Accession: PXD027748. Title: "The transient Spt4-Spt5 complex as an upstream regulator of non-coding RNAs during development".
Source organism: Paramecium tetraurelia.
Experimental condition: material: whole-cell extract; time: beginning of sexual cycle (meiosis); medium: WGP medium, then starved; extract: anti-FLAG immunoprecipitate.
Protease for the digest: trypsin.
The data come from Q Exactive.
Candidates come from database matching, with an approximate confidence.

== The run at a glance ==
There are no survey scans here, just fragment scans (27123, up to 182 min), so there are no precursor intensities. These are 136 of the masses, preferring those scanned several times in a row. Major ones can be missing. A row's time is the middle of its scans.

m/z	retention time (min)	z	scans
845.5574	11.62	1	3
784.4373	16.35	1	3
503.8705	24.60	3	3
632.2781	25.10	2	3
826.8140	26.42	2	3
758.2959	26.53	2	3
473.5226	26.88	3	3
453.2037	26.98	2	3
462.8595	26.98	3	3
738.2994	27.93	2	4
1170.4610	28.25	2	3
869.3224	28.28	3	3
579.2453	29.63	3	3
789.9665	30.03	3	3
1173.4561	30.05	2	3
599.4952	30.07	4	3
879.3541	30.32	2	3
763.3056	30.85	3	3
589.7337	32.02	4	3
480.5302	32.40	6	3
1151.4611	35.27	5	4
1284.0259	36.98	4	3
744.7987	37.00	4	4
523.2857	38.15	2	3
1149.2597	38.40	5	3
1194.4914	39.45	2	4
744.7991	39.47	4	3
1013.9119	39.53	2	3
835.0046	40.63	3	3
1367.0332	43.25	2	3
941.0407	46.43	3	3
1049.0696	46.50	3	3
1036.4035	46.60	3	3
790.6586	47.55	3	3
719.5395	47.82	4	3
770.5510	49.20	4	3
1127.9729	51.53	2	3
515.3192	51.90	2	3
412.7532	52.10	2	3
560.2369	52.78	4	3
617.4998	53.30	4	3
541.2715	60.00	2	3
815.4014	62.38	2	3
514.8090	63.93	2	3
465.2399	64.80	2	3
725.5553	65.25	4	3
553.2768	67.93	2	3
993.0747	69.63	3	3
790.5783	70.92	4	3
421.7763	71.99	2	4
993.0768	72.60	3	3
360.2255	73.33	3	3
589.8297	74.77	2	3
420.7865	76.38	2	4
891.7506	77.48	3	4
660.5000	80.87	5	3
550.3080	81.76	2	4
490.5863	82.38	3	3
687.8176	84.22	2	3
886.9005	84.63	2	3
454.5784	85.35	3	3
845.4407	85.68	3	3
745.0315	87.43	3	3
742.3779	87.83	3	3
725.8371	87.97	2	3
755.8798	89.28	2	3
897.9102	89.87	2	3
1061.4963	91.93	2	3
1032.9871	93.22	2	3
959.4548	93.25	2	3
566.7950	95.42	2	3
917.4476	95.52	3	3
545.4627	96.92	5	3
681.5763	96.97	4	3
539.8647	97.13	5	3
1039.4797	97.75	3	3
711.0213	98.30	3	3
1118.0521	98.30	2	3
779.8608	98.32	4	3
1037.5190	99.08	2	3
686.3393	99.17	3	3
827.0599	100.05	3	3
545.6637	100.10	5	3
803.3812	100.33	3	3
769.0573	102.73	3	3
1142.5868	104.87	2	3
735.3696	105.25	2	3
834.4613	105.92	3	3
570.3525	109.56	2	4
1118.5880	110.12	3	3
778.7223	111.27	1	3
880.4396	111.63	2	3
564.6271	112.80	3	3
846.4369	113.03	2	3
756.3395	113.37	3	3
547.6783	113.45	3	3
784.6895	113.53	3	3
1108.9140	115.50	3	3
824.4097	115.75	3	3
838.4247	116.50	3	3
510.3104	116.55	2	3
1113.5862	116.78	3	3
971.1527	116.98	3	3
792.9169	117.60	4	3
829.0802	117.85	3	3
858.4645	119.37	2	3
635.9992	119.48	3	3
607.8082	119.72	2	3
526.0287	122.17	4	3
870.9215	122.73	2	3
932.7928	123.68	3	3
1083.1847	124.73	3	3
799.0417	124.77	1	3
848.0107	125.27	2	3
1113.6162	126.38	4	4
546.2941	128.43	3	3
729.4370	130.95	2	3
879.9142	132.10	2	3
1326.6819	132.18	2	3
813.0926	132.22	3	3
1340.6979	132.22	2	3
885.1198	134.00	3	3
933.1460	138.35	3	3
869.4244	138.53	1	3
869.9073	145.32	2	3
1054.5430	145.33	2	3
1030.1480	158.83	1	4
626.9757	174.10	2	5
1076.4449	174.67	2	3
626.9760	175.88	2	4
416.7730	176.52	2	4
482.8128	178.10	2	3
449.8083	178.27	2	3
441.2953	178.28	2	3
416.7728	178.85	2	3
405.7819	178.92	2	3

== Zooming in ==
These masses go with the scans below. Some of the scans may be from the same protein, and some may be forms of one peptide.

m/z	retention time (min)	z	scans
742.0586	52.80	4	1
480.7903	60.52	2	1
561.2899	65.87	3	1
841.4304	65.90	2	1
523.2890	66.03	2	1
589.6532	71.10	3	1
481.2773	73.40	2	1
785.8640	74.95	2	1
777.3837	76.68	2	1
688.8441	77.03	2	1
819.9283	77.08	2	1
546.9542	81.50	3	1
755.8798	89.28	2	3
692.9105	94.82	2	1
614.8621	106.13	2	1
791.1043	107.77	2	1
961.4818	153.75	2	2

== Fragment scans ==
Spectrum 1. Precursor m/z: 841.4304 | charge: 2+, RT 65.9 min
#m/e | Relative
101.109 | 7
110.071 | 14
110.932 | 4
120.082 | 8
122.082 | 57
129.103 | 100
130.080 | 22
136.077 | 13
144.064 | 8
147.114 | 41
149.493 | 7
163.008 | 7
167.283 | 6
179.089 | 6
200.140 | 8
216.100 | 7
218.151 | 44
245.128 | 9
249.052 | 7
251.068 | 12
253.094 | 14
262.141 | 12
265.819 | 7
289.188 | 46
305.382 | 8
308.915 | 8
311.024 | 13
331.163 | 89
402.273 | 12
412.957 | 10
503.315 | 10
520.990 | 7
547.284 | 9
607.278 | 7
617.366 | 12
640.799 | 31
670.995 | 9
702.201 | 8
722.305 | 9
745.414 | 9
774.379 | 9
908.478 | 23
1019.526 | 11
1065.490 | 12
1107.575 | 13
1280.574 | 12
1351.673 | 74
Marked peaks: 147.114 (y1+), 218.151 (y2+), 289.188 (y3+), 402.273 (y4+), 503.315 (y5+), 617.366 (y6+), 745.414 (y7+), 908.478 (y8+), 1107.575 (y10+), 331.163 (b3+), 774.379 (b7+), 1065.490 (b9+), 1280.574 (b11+), 640.799 (b11++), 129.103 (y1-H2O+), 200.140 (y2-H2O+), 1019.526 (y9-NH3+), 101.109 (a1+), 216.100 (internal-NT), 245.128 (internal-PF), 120.082 (imm. F), 136.077 (imm. Y)
Sequence: KSDPFAQYQNTIAAK (0.99)

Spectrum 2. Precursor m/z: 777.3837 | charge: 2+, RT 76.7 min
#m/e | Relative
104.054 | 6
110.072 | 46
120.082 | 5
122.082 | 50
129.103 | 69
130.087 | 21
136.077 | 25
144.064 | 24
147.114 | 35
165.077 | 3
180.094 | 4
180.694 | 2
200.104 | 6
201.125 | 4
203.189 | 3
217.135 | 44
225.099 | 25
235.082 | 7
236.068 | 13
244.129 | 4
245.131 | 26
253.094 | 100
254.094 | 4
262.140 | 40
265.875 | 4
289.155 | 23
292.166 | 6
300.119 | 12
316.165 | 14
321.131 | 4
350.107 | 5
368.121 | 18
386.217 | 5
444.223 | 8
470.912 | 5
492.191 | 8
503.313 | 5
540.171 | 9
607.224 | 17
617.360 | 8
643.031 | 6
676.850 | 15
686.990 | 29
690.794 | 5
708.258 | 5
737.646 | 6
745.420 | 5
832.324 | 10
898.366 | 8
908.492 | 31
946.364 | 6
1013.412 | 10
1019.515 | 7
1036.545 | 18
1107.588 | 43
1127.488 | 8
Compared with scan 1, the neutral mass is about 128.09 Da lighter. Shared peaks include that scan's y1+, y5+, y6+, y7+, y8+ and y10+.
Marked peaks: 147.114 (y1+), 503.313 (y5+), 617.360 (y6+), 745.420 (y7+), 908.492 (y8+), 1036.545 (y9+), 1107.588 (y10+), 300.119 (b3+), 129.103 (y1-H2O+), 130.087 (y1-NH3+), 201.125 (y2-NH3+), 1019.515 (y9-NH3+), 316.165 (internal-PFA), 444.223 (internal-PFAQ), 120.082 (imm. F), 136.077 (imm. Y)
Sequence: SDPFAQYQNTIAAK (0.99)

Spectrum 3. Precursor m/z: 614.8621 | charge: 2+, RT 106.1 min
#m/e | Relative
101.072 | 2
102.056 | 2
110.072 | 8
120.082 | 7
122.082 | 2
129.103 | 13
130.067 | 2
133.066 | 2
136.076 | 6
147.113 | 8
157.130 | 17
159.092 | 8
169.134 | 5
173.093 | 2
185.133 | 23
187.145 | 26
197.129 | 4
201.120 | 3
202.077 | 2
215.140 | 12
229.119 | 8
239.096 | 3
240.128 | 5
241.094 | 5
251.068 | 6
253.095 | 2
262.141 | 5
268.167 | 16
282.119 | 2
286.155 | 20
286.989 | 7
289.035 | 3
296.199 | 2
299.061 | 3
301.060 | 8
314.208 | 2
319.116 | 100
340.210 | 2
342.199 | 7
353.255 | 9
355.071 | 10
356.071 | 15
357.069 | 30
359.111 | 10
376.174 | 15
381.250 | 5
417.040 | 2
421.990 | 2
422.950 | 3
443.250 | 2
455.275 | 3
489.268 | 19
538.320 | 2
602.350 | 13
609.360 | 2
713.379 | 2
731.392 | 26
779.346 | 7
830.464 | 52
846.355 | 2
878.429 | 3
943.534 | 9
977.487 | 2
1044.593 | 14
Marked peaks: 147.113 (y1+), 262.141 (y2+), 489.268 (y4+), 602.350 (y5+), 731.392 (y6+), 830.464 (y7+), 943.534 (y8+), 1044.593 (y9+), 129.103 (y1-H2O+), 713.379 (y6-H2O+), 268.167 (b3-H2O+), 381.250 (b4-H2O+), 609.360 (b6-H2O+), 296.199 (internal-TIV-H2O), 314.208 (internal-TIV), 443.250 (internal-TIVE), 102.056 (imm. E)
Sequence: LATIVEILNDK (0.99)

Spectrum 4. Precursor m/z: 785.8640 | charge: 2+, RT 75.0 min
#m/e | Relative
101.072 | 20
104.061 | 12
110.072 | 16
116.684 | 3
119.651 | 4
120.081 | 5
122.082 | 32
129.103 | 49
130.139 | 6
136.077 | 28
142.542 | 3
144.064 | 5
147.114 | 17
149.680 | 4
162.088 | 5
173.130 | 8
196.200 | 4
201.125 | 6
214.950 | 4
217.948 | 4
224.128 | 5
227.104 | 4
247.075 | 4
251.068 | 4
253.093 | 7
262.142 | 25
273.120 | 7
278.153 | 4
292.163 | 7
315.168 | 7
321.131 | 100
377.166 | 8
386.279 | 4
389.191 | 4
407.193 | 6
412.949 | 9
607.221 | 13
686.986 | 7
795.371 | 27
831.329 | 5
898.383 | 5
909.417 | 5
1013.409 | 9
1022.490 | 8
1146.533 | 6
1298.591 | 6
Marked peaks: 147.114 (y1+), 278.153 (y2+), 795.371 (y6+), 909.417 (y7+), 1022.490 (y8+), 1298.591 (y10+), 273.120 (b3+), 129.103 (y1-H2O+), 389.191 (y3-NH3+), 101.072 (imm. Q), 120.081 (imm. F), 136.077 (imm. Y)
Sequence: SGQFEINPEYQMK (0.95)

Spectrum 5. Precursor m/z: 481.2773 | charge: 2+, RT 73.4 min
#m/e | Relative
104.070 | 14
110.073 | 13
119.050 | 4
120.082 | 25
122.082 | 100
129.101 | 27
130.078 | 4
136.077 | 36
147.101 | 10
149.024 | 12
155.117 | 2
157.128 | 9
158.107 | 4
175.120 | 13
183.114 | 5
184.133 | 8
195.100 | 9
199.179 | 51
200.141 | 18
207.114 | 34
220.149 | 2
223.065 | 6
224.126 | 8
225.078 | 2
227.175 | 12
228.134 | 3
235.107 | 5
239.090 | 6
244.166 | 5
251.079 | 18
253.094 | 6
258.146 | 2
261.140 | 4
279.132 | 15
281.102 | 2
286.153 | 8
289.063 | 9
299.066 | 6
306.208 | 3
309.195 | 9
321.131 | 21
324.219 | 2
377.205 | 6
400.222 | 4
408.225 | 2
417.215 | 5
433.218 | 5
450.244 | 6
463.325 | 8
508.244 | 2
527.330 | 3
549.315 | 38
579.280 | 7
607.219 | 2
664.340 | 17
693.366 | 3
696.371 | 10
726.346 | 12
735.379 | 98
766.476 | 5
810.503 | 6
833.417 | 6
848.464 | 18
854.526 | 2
Marked peaks: 175.120 (y1+), 450.244 (y3+), 549.315 (y4+), 664.340 (y5+), 735.379 (y6+), 848.464 (y7+), 227.175 (b2+), 286.153 (y2-NH3+), 433.218 (y3-NH3+), 199.179 (a2+), 120.082 (imm. F)
Sequence: IIADVFQR (0.99)

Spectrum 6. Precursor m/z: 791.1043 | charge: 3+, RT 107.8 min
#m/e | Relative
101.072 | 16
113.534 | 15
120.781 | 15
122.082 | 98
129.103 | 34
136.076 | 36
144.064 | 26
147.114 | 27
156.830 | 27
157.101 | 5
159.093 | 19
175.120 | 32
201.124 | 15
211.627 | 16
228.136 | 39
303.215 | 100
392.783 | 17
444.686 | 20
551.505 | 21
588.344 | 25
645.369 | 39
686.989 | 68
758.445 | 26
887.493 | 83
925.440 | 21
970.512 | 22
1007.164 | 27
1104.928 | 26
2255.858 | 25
Marked peaks: 175.120 (y1+), 303.215 (y2+), 645.369 (y5+), 758.445 (y6+), 887.493 (y7+), 228.136 (b2+), 101.072 (imm. Q), 136.076 (imm. Y)
Sequence: INYGPQEGKLATIVEILNDKR (0.90)

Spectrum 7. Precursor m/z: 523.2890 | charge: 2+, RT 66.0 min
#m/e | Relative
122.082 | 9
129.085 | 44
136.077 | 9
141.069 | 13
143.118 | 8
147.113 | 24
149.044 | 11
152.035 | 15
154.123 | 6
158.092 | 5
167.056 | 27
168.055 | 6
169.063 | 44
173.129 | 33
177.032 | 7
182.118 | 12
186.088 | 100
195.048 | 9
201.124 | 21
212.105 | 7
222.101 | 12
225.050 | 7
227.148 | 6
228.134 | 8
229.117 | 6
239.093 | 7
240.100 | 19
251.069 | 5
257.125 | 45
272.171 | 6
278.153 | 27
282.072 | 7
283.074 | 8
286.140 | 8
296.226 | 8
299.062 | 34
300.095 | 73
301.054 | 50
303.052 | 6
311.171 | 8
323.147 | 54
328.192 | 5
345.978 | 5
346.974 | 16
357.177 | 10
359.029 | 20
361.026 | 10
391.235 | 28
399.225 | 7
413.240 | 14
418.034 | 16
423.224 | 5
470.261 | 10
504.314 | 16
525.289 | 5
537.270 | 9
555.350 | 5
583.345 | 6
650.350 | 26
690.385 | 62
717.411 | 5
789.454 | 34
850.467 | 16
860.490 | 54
Marked peaks: 147.113 (y1+), 278.153 (y2+), 391.235 (y3+), 504.314 (y4+), 690.385 (y6+), 789.454 (y7+), 860.490 (y8+), 186.088 (b2+), 257.125 (b3+), 169.063 (b2-NH3+), 240.100 (b3-NH3+), 158.092 (a2+), 228.134 (internal-AVG), 286.140 (internal-VGE), 357.177 (internal-AVGE), 399.225 (internal-VGEI), 413.240 (internal-GEIL)
Sequence: GQAVGEILMK (0.99)

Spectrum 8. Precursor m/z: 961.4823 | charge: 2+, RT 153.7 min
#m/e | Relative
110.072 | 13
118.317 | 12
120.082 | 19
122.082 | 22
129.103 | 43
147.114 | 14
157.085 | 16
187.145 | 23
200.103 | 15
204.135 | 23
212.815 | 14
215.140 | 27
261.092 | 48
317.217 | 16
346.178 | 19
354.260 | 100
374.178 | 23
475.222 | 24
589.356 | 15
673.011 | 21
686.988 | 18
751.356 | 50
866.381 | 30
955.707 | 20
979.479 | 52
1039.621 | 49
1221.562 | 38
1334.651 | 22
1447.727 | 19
Marked peaks: 147.114 (y1+), 204.135 (y2+), 317.217 (y3+), 751.356 (y7+), 866.381 (y8+), 979.479 (y9+), 1221.562 (y11+), 1334.651 (y12+), 1447.727 (y13+), 215.140 (b2+), 346.178 (b3+), 475.222 (b4+), 129.103 (y1-H2O+), 187.145 (a2+), 261.092 (internal-ME), 120.082 (imm. F)
Sequence: TLMELLNQLDGFDDLGK (0.99)

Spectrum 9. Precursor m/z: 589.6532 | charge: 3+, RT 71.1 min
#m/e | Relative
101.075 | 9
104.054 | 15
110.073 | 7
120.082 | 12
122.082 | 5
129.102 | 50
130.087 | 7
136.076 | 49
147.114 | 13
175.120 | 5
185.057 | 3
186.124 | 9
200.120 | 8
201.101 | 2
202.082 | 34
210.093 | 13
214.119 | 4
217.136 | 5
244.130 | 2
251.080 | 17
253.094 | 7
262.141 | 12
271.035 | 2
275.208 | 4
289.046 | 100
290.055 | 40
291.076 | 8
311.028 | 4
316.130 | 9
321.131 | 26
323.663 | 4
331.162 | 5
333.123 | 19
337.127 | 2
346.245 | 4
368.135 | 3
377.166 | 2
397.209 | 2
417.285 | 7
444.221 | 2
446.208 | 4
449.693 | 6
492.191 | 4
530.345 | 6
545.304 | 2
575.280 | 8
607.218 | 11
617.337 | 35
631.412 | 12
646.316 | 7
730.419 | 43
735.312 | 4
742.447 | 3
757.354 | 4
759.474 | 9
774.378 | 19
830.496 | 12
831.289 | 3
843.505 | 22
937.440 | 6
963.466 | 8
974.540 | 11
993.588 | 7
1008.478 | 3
Marked peaks: 147.114 (y1+), 275.208 (y2+), 346.245 (y3+), 417.285 (y4+), 631.412 (y6+), 759.474 (y7+), 331.162 (b3+), 575.280 (b5+), 646.316 (b6+), 323.663 (b6++), 774.378 (b7+), 937.440 (b8+), 1008.478 (b9+), 129.102 (y1-H2O+), 130.087 (y1-NH3+), 742.447 (y7-NH3+), 757.354 (b7-NH3+), 444.221 (internal-PFAQ), 120.082 (imm. F), 136.076 (imm. Y)
Sequence: KSDPFAQYAQTIAAKK (0.99)

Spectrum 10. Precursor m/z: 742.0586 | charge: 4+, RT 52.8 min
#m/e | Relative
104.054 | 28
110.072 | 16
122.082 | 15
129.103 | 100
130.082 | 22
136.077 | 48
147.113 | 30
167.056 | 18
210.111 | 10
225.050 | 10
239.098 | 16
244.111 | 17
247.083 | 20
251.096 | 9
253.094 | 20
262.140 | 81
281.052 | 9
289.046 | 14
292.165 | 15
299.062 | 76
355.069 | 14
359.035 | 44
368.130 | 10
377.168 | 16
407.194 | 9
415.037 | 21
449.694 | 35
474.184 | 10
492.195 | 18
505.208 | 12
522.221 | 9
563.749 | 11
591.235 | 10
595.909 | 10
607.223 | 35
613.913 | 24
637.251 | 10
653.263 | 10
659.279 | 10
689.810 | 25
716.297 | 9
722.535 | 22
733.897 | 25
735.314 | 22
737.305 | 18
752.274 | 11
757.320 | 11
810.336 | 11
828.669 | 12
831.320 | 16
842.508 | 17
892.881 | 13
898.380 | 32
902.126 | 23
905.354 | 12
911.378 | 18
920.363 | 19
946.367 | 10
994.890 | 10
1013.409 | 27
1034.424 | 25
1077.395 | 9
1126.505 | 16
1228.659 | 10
Marked peaks: -
Sequence: not identified

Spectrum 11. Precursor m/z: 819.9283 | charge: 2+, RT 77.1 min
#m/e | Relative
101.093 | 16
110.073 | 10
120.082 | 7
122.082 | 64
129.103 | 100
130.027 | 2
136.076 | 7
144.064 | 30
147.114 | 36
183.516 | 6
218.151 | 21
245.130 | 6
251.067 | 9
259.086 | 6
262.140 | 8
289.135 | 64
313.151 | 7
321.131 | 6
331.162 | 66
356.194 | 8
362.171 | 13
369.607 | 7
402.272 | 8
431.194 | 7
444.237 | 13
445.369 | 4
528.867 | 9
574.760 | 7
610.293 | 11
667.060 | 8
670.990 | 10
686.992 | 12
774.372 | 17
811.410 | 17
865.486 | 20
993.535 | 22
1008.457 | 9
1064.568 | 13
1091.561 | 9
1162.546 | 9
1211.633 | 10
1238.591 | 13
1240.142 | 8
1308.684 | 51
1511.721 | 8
Compared with scan 9, this peptide measures about 128.10 Da lighter. The peaks in common include that scan's b3+, b7+ and y1+. Moved by the same mass: scan 9's y3+ to 218.151 (y2+ here).
Marked peaks: 147.114 (y1+), 218.151 (y2+), 402.272 (y4+), 865.486 (y8+), 993.535 (y9+), 1064.568 (y10+), 1211.633 (y11+), 1308.684 (y12+), 331.162 (b3+), 774.372 (b7+), 129.103 (y1-H2O+), 313.151 (b3-H2O+), 610.293 (b11-H2O++), 811.410 (p-NH3++), 431.194 (internal-DPFA), 120.082 (imm. F), 136.076 (imm. Y)
Sequence: KSDPFAQYAQTIAAK (0.99)

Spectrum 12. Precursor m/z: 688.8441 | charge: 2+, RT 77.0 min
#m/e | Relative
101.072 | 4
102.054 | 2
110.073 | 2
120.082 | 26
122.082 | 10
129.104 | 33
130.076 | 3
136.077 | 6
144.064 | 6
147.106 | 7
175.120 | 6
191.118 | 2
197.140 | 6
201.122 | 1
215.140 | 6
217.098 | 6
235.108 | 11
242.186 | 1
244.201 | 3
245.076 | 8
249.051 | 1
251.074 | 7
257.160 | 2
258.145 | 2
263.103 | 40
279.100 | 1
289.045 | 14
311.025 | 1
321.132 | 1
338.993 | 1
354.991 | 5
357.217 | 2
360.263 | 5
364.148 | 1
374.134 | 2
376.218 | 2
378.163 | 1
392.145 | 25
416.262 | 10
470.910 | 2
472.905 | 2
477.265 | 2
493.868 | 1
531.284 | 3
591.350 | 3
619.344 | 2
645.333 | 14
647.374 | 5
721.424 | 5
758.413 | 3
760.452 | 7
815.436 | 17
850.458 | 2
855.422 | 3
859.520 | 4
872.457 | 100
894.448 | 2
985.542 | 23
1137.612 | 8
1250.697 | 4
Marked peaks: 175.120 (y1+), 416.262 (y3+), 531.284 (y4+), 645.333 (y5+), 758.413 (y6+), 815.436 (y7+), 872.457 (y8+), 985.542 (y9+), 263.103 (b2+), 392.145 (b3+), 855.422 (y8-NH3+), 374.134 (b3-H2O+), 235.108 (a2+), 364.148 (a3+), 245.076 (internal-DE), 101.072 (imm. Q), 102.054 (imm. E), 120.082 (imm. F)
Sequence: FDEIGGLNDQLR (0.99)

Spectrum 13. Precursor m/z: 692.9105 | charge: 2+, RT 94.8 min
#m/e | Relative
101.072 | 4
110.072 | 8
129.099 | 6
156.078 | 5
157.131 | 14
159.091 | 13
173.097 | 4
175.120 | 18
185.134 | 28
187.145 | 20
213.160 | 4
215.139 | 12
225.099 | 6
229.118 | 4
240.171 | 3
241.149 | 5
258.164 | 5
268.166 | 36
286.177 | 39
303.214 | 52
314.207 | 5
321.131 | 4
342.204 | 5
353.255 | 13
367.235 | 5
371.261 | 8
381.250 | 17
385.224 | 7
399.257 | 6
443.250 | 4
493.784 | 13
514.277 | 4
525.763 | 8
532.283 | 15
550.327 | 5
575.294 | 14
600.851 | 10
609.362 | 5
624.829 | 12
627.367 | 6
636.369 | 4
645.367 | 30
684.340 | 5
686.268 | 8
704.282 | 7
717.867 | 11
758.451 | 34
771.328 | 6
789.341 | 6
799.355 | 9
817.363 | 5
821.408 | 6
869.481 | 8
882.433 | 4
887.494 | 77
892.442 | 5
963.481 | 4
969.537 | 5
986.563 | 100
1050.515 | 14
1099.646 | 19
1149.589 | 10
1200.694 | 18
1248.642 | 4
Against scan 3, the neutral mass is about 156.10 Da heavier. Moved by the same mass: that scan's y1+ to 303.214 (y2+ here), y4+ to 645.367 (y5+ here), y5+ to 758.451 (y6+ here), y6+ to 887.494 (y7+ here), y7+ to 986.563 (y8+ here).
Marked peaks: 175.120 (y1+), 303.214 (y2+), 532.283 (y4+), 645.367 (y5+), 758.451 (y6+), 887.494 (y7+), 986.563 (y8+), 493.784 (y8++), 1099.646 (y9+), 550.327 (y9++), 1200.694 (y10+), 600.851 (y10++), 636.369 (y11++), 286.177 (b3+), 399.257 (b4+), 627.367 (b6+), 514.277 (y4-H2O+), 869.481 (y7-H2O+), 969.537 (y8-NH3+), 268.166 (b3-H2O+), 381.250 (b4-H2O+), 609.362 (b6-H2O+), 157.131 (a2+), 187.145 (internal-TI-CO), 213.160 (internal-IV), 215.139 (internal-TI), 229.118 (internal-VE), 314.207 (internal-TIV), 342.204 (internal-IVE), 443.250 (internal-TIVE)
Sequence: LATIVEILNDKR (0.99)

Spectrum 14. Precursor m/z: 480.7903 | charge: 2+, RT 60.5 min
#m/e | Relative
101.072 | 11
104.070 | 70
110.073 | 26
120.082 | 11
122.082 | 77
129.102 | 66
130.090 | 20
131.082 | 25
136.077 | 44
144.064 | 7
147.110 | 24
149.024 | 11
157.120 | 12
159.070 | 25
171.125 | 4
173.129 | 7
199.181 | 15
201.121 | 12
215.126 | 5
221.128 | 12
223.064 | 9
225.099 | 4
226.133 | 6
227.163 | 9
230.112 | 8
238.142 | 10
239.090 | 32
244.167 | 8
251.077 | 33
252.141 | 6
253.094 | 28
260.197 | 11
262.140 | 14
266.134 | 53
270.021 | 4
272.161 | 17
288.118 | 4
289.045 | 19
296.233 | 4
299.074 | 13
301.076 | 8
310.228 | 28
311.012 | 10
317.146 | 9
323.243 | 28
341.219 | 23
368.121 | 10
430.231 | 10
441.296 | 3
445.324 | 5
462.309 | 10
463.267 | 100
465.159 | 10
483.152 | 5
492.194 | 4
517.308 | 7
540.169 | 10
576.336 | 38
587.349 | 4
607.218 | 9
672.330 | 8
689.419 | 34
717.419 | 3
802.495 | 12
Marked peaks: 260.197 (y2+), 576.336 (y5+), 689.419 (y6+), 272.161 (b3+), 129.102 (y1-H2O+), 131.082 (a2+), 244.167 (a3+), 101.072 (imm. Q)
Sequence: SALLSTQLK (0.90)

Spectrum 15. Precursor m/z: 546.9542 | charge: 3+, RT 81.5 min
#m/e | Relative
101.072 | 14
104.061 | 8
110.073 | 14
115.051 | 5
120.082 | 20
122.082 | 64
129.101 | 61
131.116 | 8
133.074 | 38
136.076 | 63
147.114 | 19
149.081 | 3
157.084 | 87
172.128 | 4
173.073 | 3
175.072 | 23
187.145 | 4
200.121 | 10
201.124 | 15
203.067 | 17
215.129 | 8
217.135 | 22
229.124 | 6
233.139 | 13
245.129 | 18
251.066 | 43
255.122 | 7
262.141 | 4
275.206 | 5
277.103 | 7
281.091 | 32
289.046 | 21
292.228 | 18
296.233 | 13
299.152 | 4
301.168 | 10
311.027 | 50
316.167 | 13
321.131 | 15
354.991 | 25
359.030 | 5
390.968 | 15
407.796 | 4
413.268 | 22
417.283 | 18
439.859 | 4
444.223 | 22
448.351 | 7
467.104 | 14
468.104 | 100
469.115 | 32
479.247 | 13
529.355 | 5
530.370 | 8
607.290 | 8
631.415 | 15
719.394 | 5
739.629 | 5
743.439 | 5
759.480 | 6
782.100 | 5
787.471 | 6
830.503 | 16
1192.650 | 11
Compared with scan 9, this peptide measures about 128.10 Da lighter. Shared peaks include that scan's y1+, y2+, y4+, y6+ and y7+. Moved by the same mass: scan 9's b3+ to 203.067 (b2+ here).
Marked peaks: 147.114 (y1+), 275.206 (y2+), 417.283 (y4+), 530.370 (y5+), 631.415 (y6+), 759.480 (y7+), 830.503 (y8+), 1192.650 (y11+), 203.067 (b2+), 129.101 (y1-H2O+), 175.072 (a2+), 101.072 (imm. Q), 120.082 (imm. F), 136.076 (imm. Y)
Sequence: SDPFAQYAQTIAAKK (0.99)

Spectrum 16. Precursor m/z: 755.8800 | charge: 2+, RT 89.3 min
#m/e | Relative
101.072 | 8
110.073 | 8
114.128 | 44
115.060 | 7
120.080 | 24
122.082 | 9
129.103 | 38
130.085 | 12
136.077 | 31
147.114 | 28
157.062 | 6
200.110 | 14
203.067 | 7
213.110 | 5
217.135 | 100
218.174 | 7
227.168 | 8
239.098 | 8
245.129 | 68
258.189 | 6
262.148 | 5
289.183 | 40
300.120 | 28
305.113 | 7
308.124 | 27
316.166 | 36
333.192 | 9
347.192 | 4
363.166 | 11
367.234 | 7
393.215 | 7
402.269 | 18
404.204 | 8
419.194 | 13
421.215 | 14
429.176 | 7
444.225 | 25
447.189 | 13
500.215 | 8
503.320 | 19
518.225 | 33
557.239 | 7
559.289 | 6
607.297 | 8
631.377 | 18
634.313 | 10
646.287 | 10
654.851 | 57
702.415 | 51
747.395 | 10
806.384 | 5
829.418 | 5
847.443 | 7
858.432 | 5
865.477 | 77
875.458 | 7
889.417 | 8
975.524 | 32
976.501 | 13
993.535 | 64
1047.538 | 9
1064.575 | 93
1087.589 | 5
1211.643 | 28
Relative to scan 15, the neutral mass is about 128.10 Da lighter. Recurring here: that scan's b2+ and y1+. Shifted by that mass: scan 15's y4+ to 289.183 (y3+ here), y5+ to 402.269 (y4+ here), y6+ to 503.320 (y5+ here), y7+ to 631.377 (y6+ here), y8+ to 702.415 (y7+ here).
Marked peaks: 147.114 (y1+), 289.183 (y3+), 402.269 (y4+), 503.320 (y5+), 631.377 (y6+), 702.415 (y7+), 865.477 (y8+), 993.535 (y9+), 1064.575 (y10+), 1211.643 (y11+), 654.851 (y12++), 203.067 (b2+), 300.120 (b3+), 447.189 (b4+), 518.225 (b5+), 646.287 (b6+), 129.103 (y1-H2O+), 130.085 (y1-NH3+), 975.524 (y9-H2O+), 976.501 (y9-NH3+), 1047.538 (y10-NH3+), 429.176 (b4-H2O+), 500.215 (b5-H2O+), 419.194 (a4+), 217.135 (internal-PF-CO), 245.129 (internal-PF), 316.166 (internal-PFA), 363.166 (internal-AQY), 444.225 (internal-PFAQ), 101.072 (imm. Q), 120.080 (imm. F), 136.077 (imm. Y)
Sequence: SDPFAQYAQTIAAK (0.99)
Looks chimeric with: SGYLIVQLSANNTK (2+), giving 308.124 (b3+), 634.313 (y6+), 747.395 (y7+), 875.458 (y8+)

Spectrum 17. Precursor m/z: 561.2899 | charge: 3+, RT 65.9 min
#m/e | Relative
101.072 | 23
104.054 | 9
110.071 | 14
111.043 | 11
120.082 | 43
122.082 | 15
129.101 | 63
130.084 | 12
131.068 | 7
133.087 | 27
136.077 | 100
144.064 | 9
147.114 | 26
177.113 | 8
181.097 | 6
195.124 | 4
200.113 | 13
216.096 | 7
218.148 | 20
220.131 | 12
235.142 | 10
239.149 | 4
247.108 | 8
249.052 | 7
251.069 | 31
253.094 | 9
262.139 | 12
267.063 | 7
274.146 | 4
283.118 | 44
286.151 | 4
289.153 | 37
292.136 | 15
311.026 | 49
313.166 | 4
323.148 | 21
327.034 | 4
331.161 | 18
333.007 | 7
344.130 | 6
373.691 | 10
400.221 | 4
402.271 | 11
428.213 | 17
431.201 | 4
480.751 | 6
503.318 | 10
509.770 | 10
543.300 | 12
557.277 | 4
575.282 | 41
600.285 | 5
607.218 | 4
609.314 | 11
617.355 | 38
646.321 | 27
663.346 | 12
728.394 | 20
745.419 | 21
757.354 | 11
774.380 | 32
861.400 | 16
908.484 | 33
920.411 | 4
The same neutral mass as scan 1, at another charge and at about the same time. Shared peaks include scan 1's b7+, y1+, y2+, y4+, y5+, y6+, y7+ and y8+.
Marked peaks: 147.114 (y1+), 218.148 (y2+), 402.271 (y4+), 503.318 (y5+), 617.355 (y6+), 745.419 (y7+), 908.484 (y8+), 331.161 (b3+), 428.213 (b4+), 575.282 (b5+), 646.321 (b6+), 774.380 (b7+), 129.101 (y1-H2O+), 130.084 (y1-NH3+), 728.394 (y7-NH3+), 509.770 (y9-H2O++), 557.277 (b5-H2O+), 757.354 (b7-NH3+), 920.411 (b8-NH3+), 400.221 (a4+), 216.096 (internal-NT), 101.072 (imm. Q), 120.082 (imm. F), 136.077 (imm. Y)
Sequence: KSDPFAQYQNTIAAK (0.99)

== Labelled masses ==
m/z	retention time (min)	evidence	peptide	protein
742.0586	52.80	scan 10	unknown	-
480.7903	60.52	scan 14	SALLSTQLK	KOW domain-containing protein (A0DIQ7)
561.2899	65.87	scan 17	KSDPFAQYQNTIAAK	a variant or close relative of KOW domain-containing protein (A0DIQ7)
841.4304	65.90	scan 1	KSDPFAQYQNTIAAK	a variant or close relative of KOW domain-containing protein (A0DIQ7)
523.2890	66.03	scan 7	GQAVGEILMK	AAA+ ATPase domain-containing protein (A0CUJ6)
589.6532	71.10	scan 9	KSDPFAQYAQTIAAKK	KOW domain-containing protein (A0DIQ7)
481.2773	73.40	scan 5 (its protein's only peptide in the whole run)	IIADVFQR	FACT complex subunit (A0BQU7) (rests on one peptide)
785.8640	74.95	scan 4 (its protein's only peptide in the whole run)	SGQFEINPEYQMK	Vacuolar protein sorting-associated protein 16 homolog (A0D8S2) (rests on one peptide)
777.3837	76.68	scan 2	SDPFAQYQNTIAAK	a variant or close relative of KOW domain-containing protein (A0DIQ7)
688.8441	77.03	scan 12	FDEIGGLNDQLR	AAA+ ATPase domain-containing protein (A0CUJ6)
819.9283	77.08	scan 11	KSDPFAQYAQTIAAK	KOW domain-containing protein (A0DIQ7)
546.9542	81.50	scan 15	SDPFAQYAQTIAAKK	KOW domain-containing protein (A0DIQ7)
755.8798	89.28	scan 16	SDPFAQYAQTIAAK	KOW domain-containing protein (A0DIQ7)
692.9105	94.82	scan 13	LATIVEILNDKR	KOW domain-containing protein (A0DIQ7)
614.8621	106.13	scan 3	LATIVEILNDK	KOW domain-containing protein (A0DIQ7)
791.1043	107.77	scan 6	INYGPQEGKLATIVEILNDKR	KOW domain-containing protein (A0DIQ7)
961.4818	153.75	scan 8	TLMELLNQLDGFDDLGK	AAA+ ATPase domain-containing protein (A0CUJ6)

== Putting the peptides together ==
- Scans 1, 2, 3, 6, 9, 11, 13, 14, 15, 16 and 17: 10 peptides of KOW domain-containing protein (GSPATT00017281001, A0DIQ7) or of its close relatives.
- Scans 7, 8 and 12: 3 peptides of AAA+ ATPase domain-containing protein (GSPATT00010663001, A0CUJ6). These scans cover residues 56-65, 134-145 and 258-274 of its 391 residues.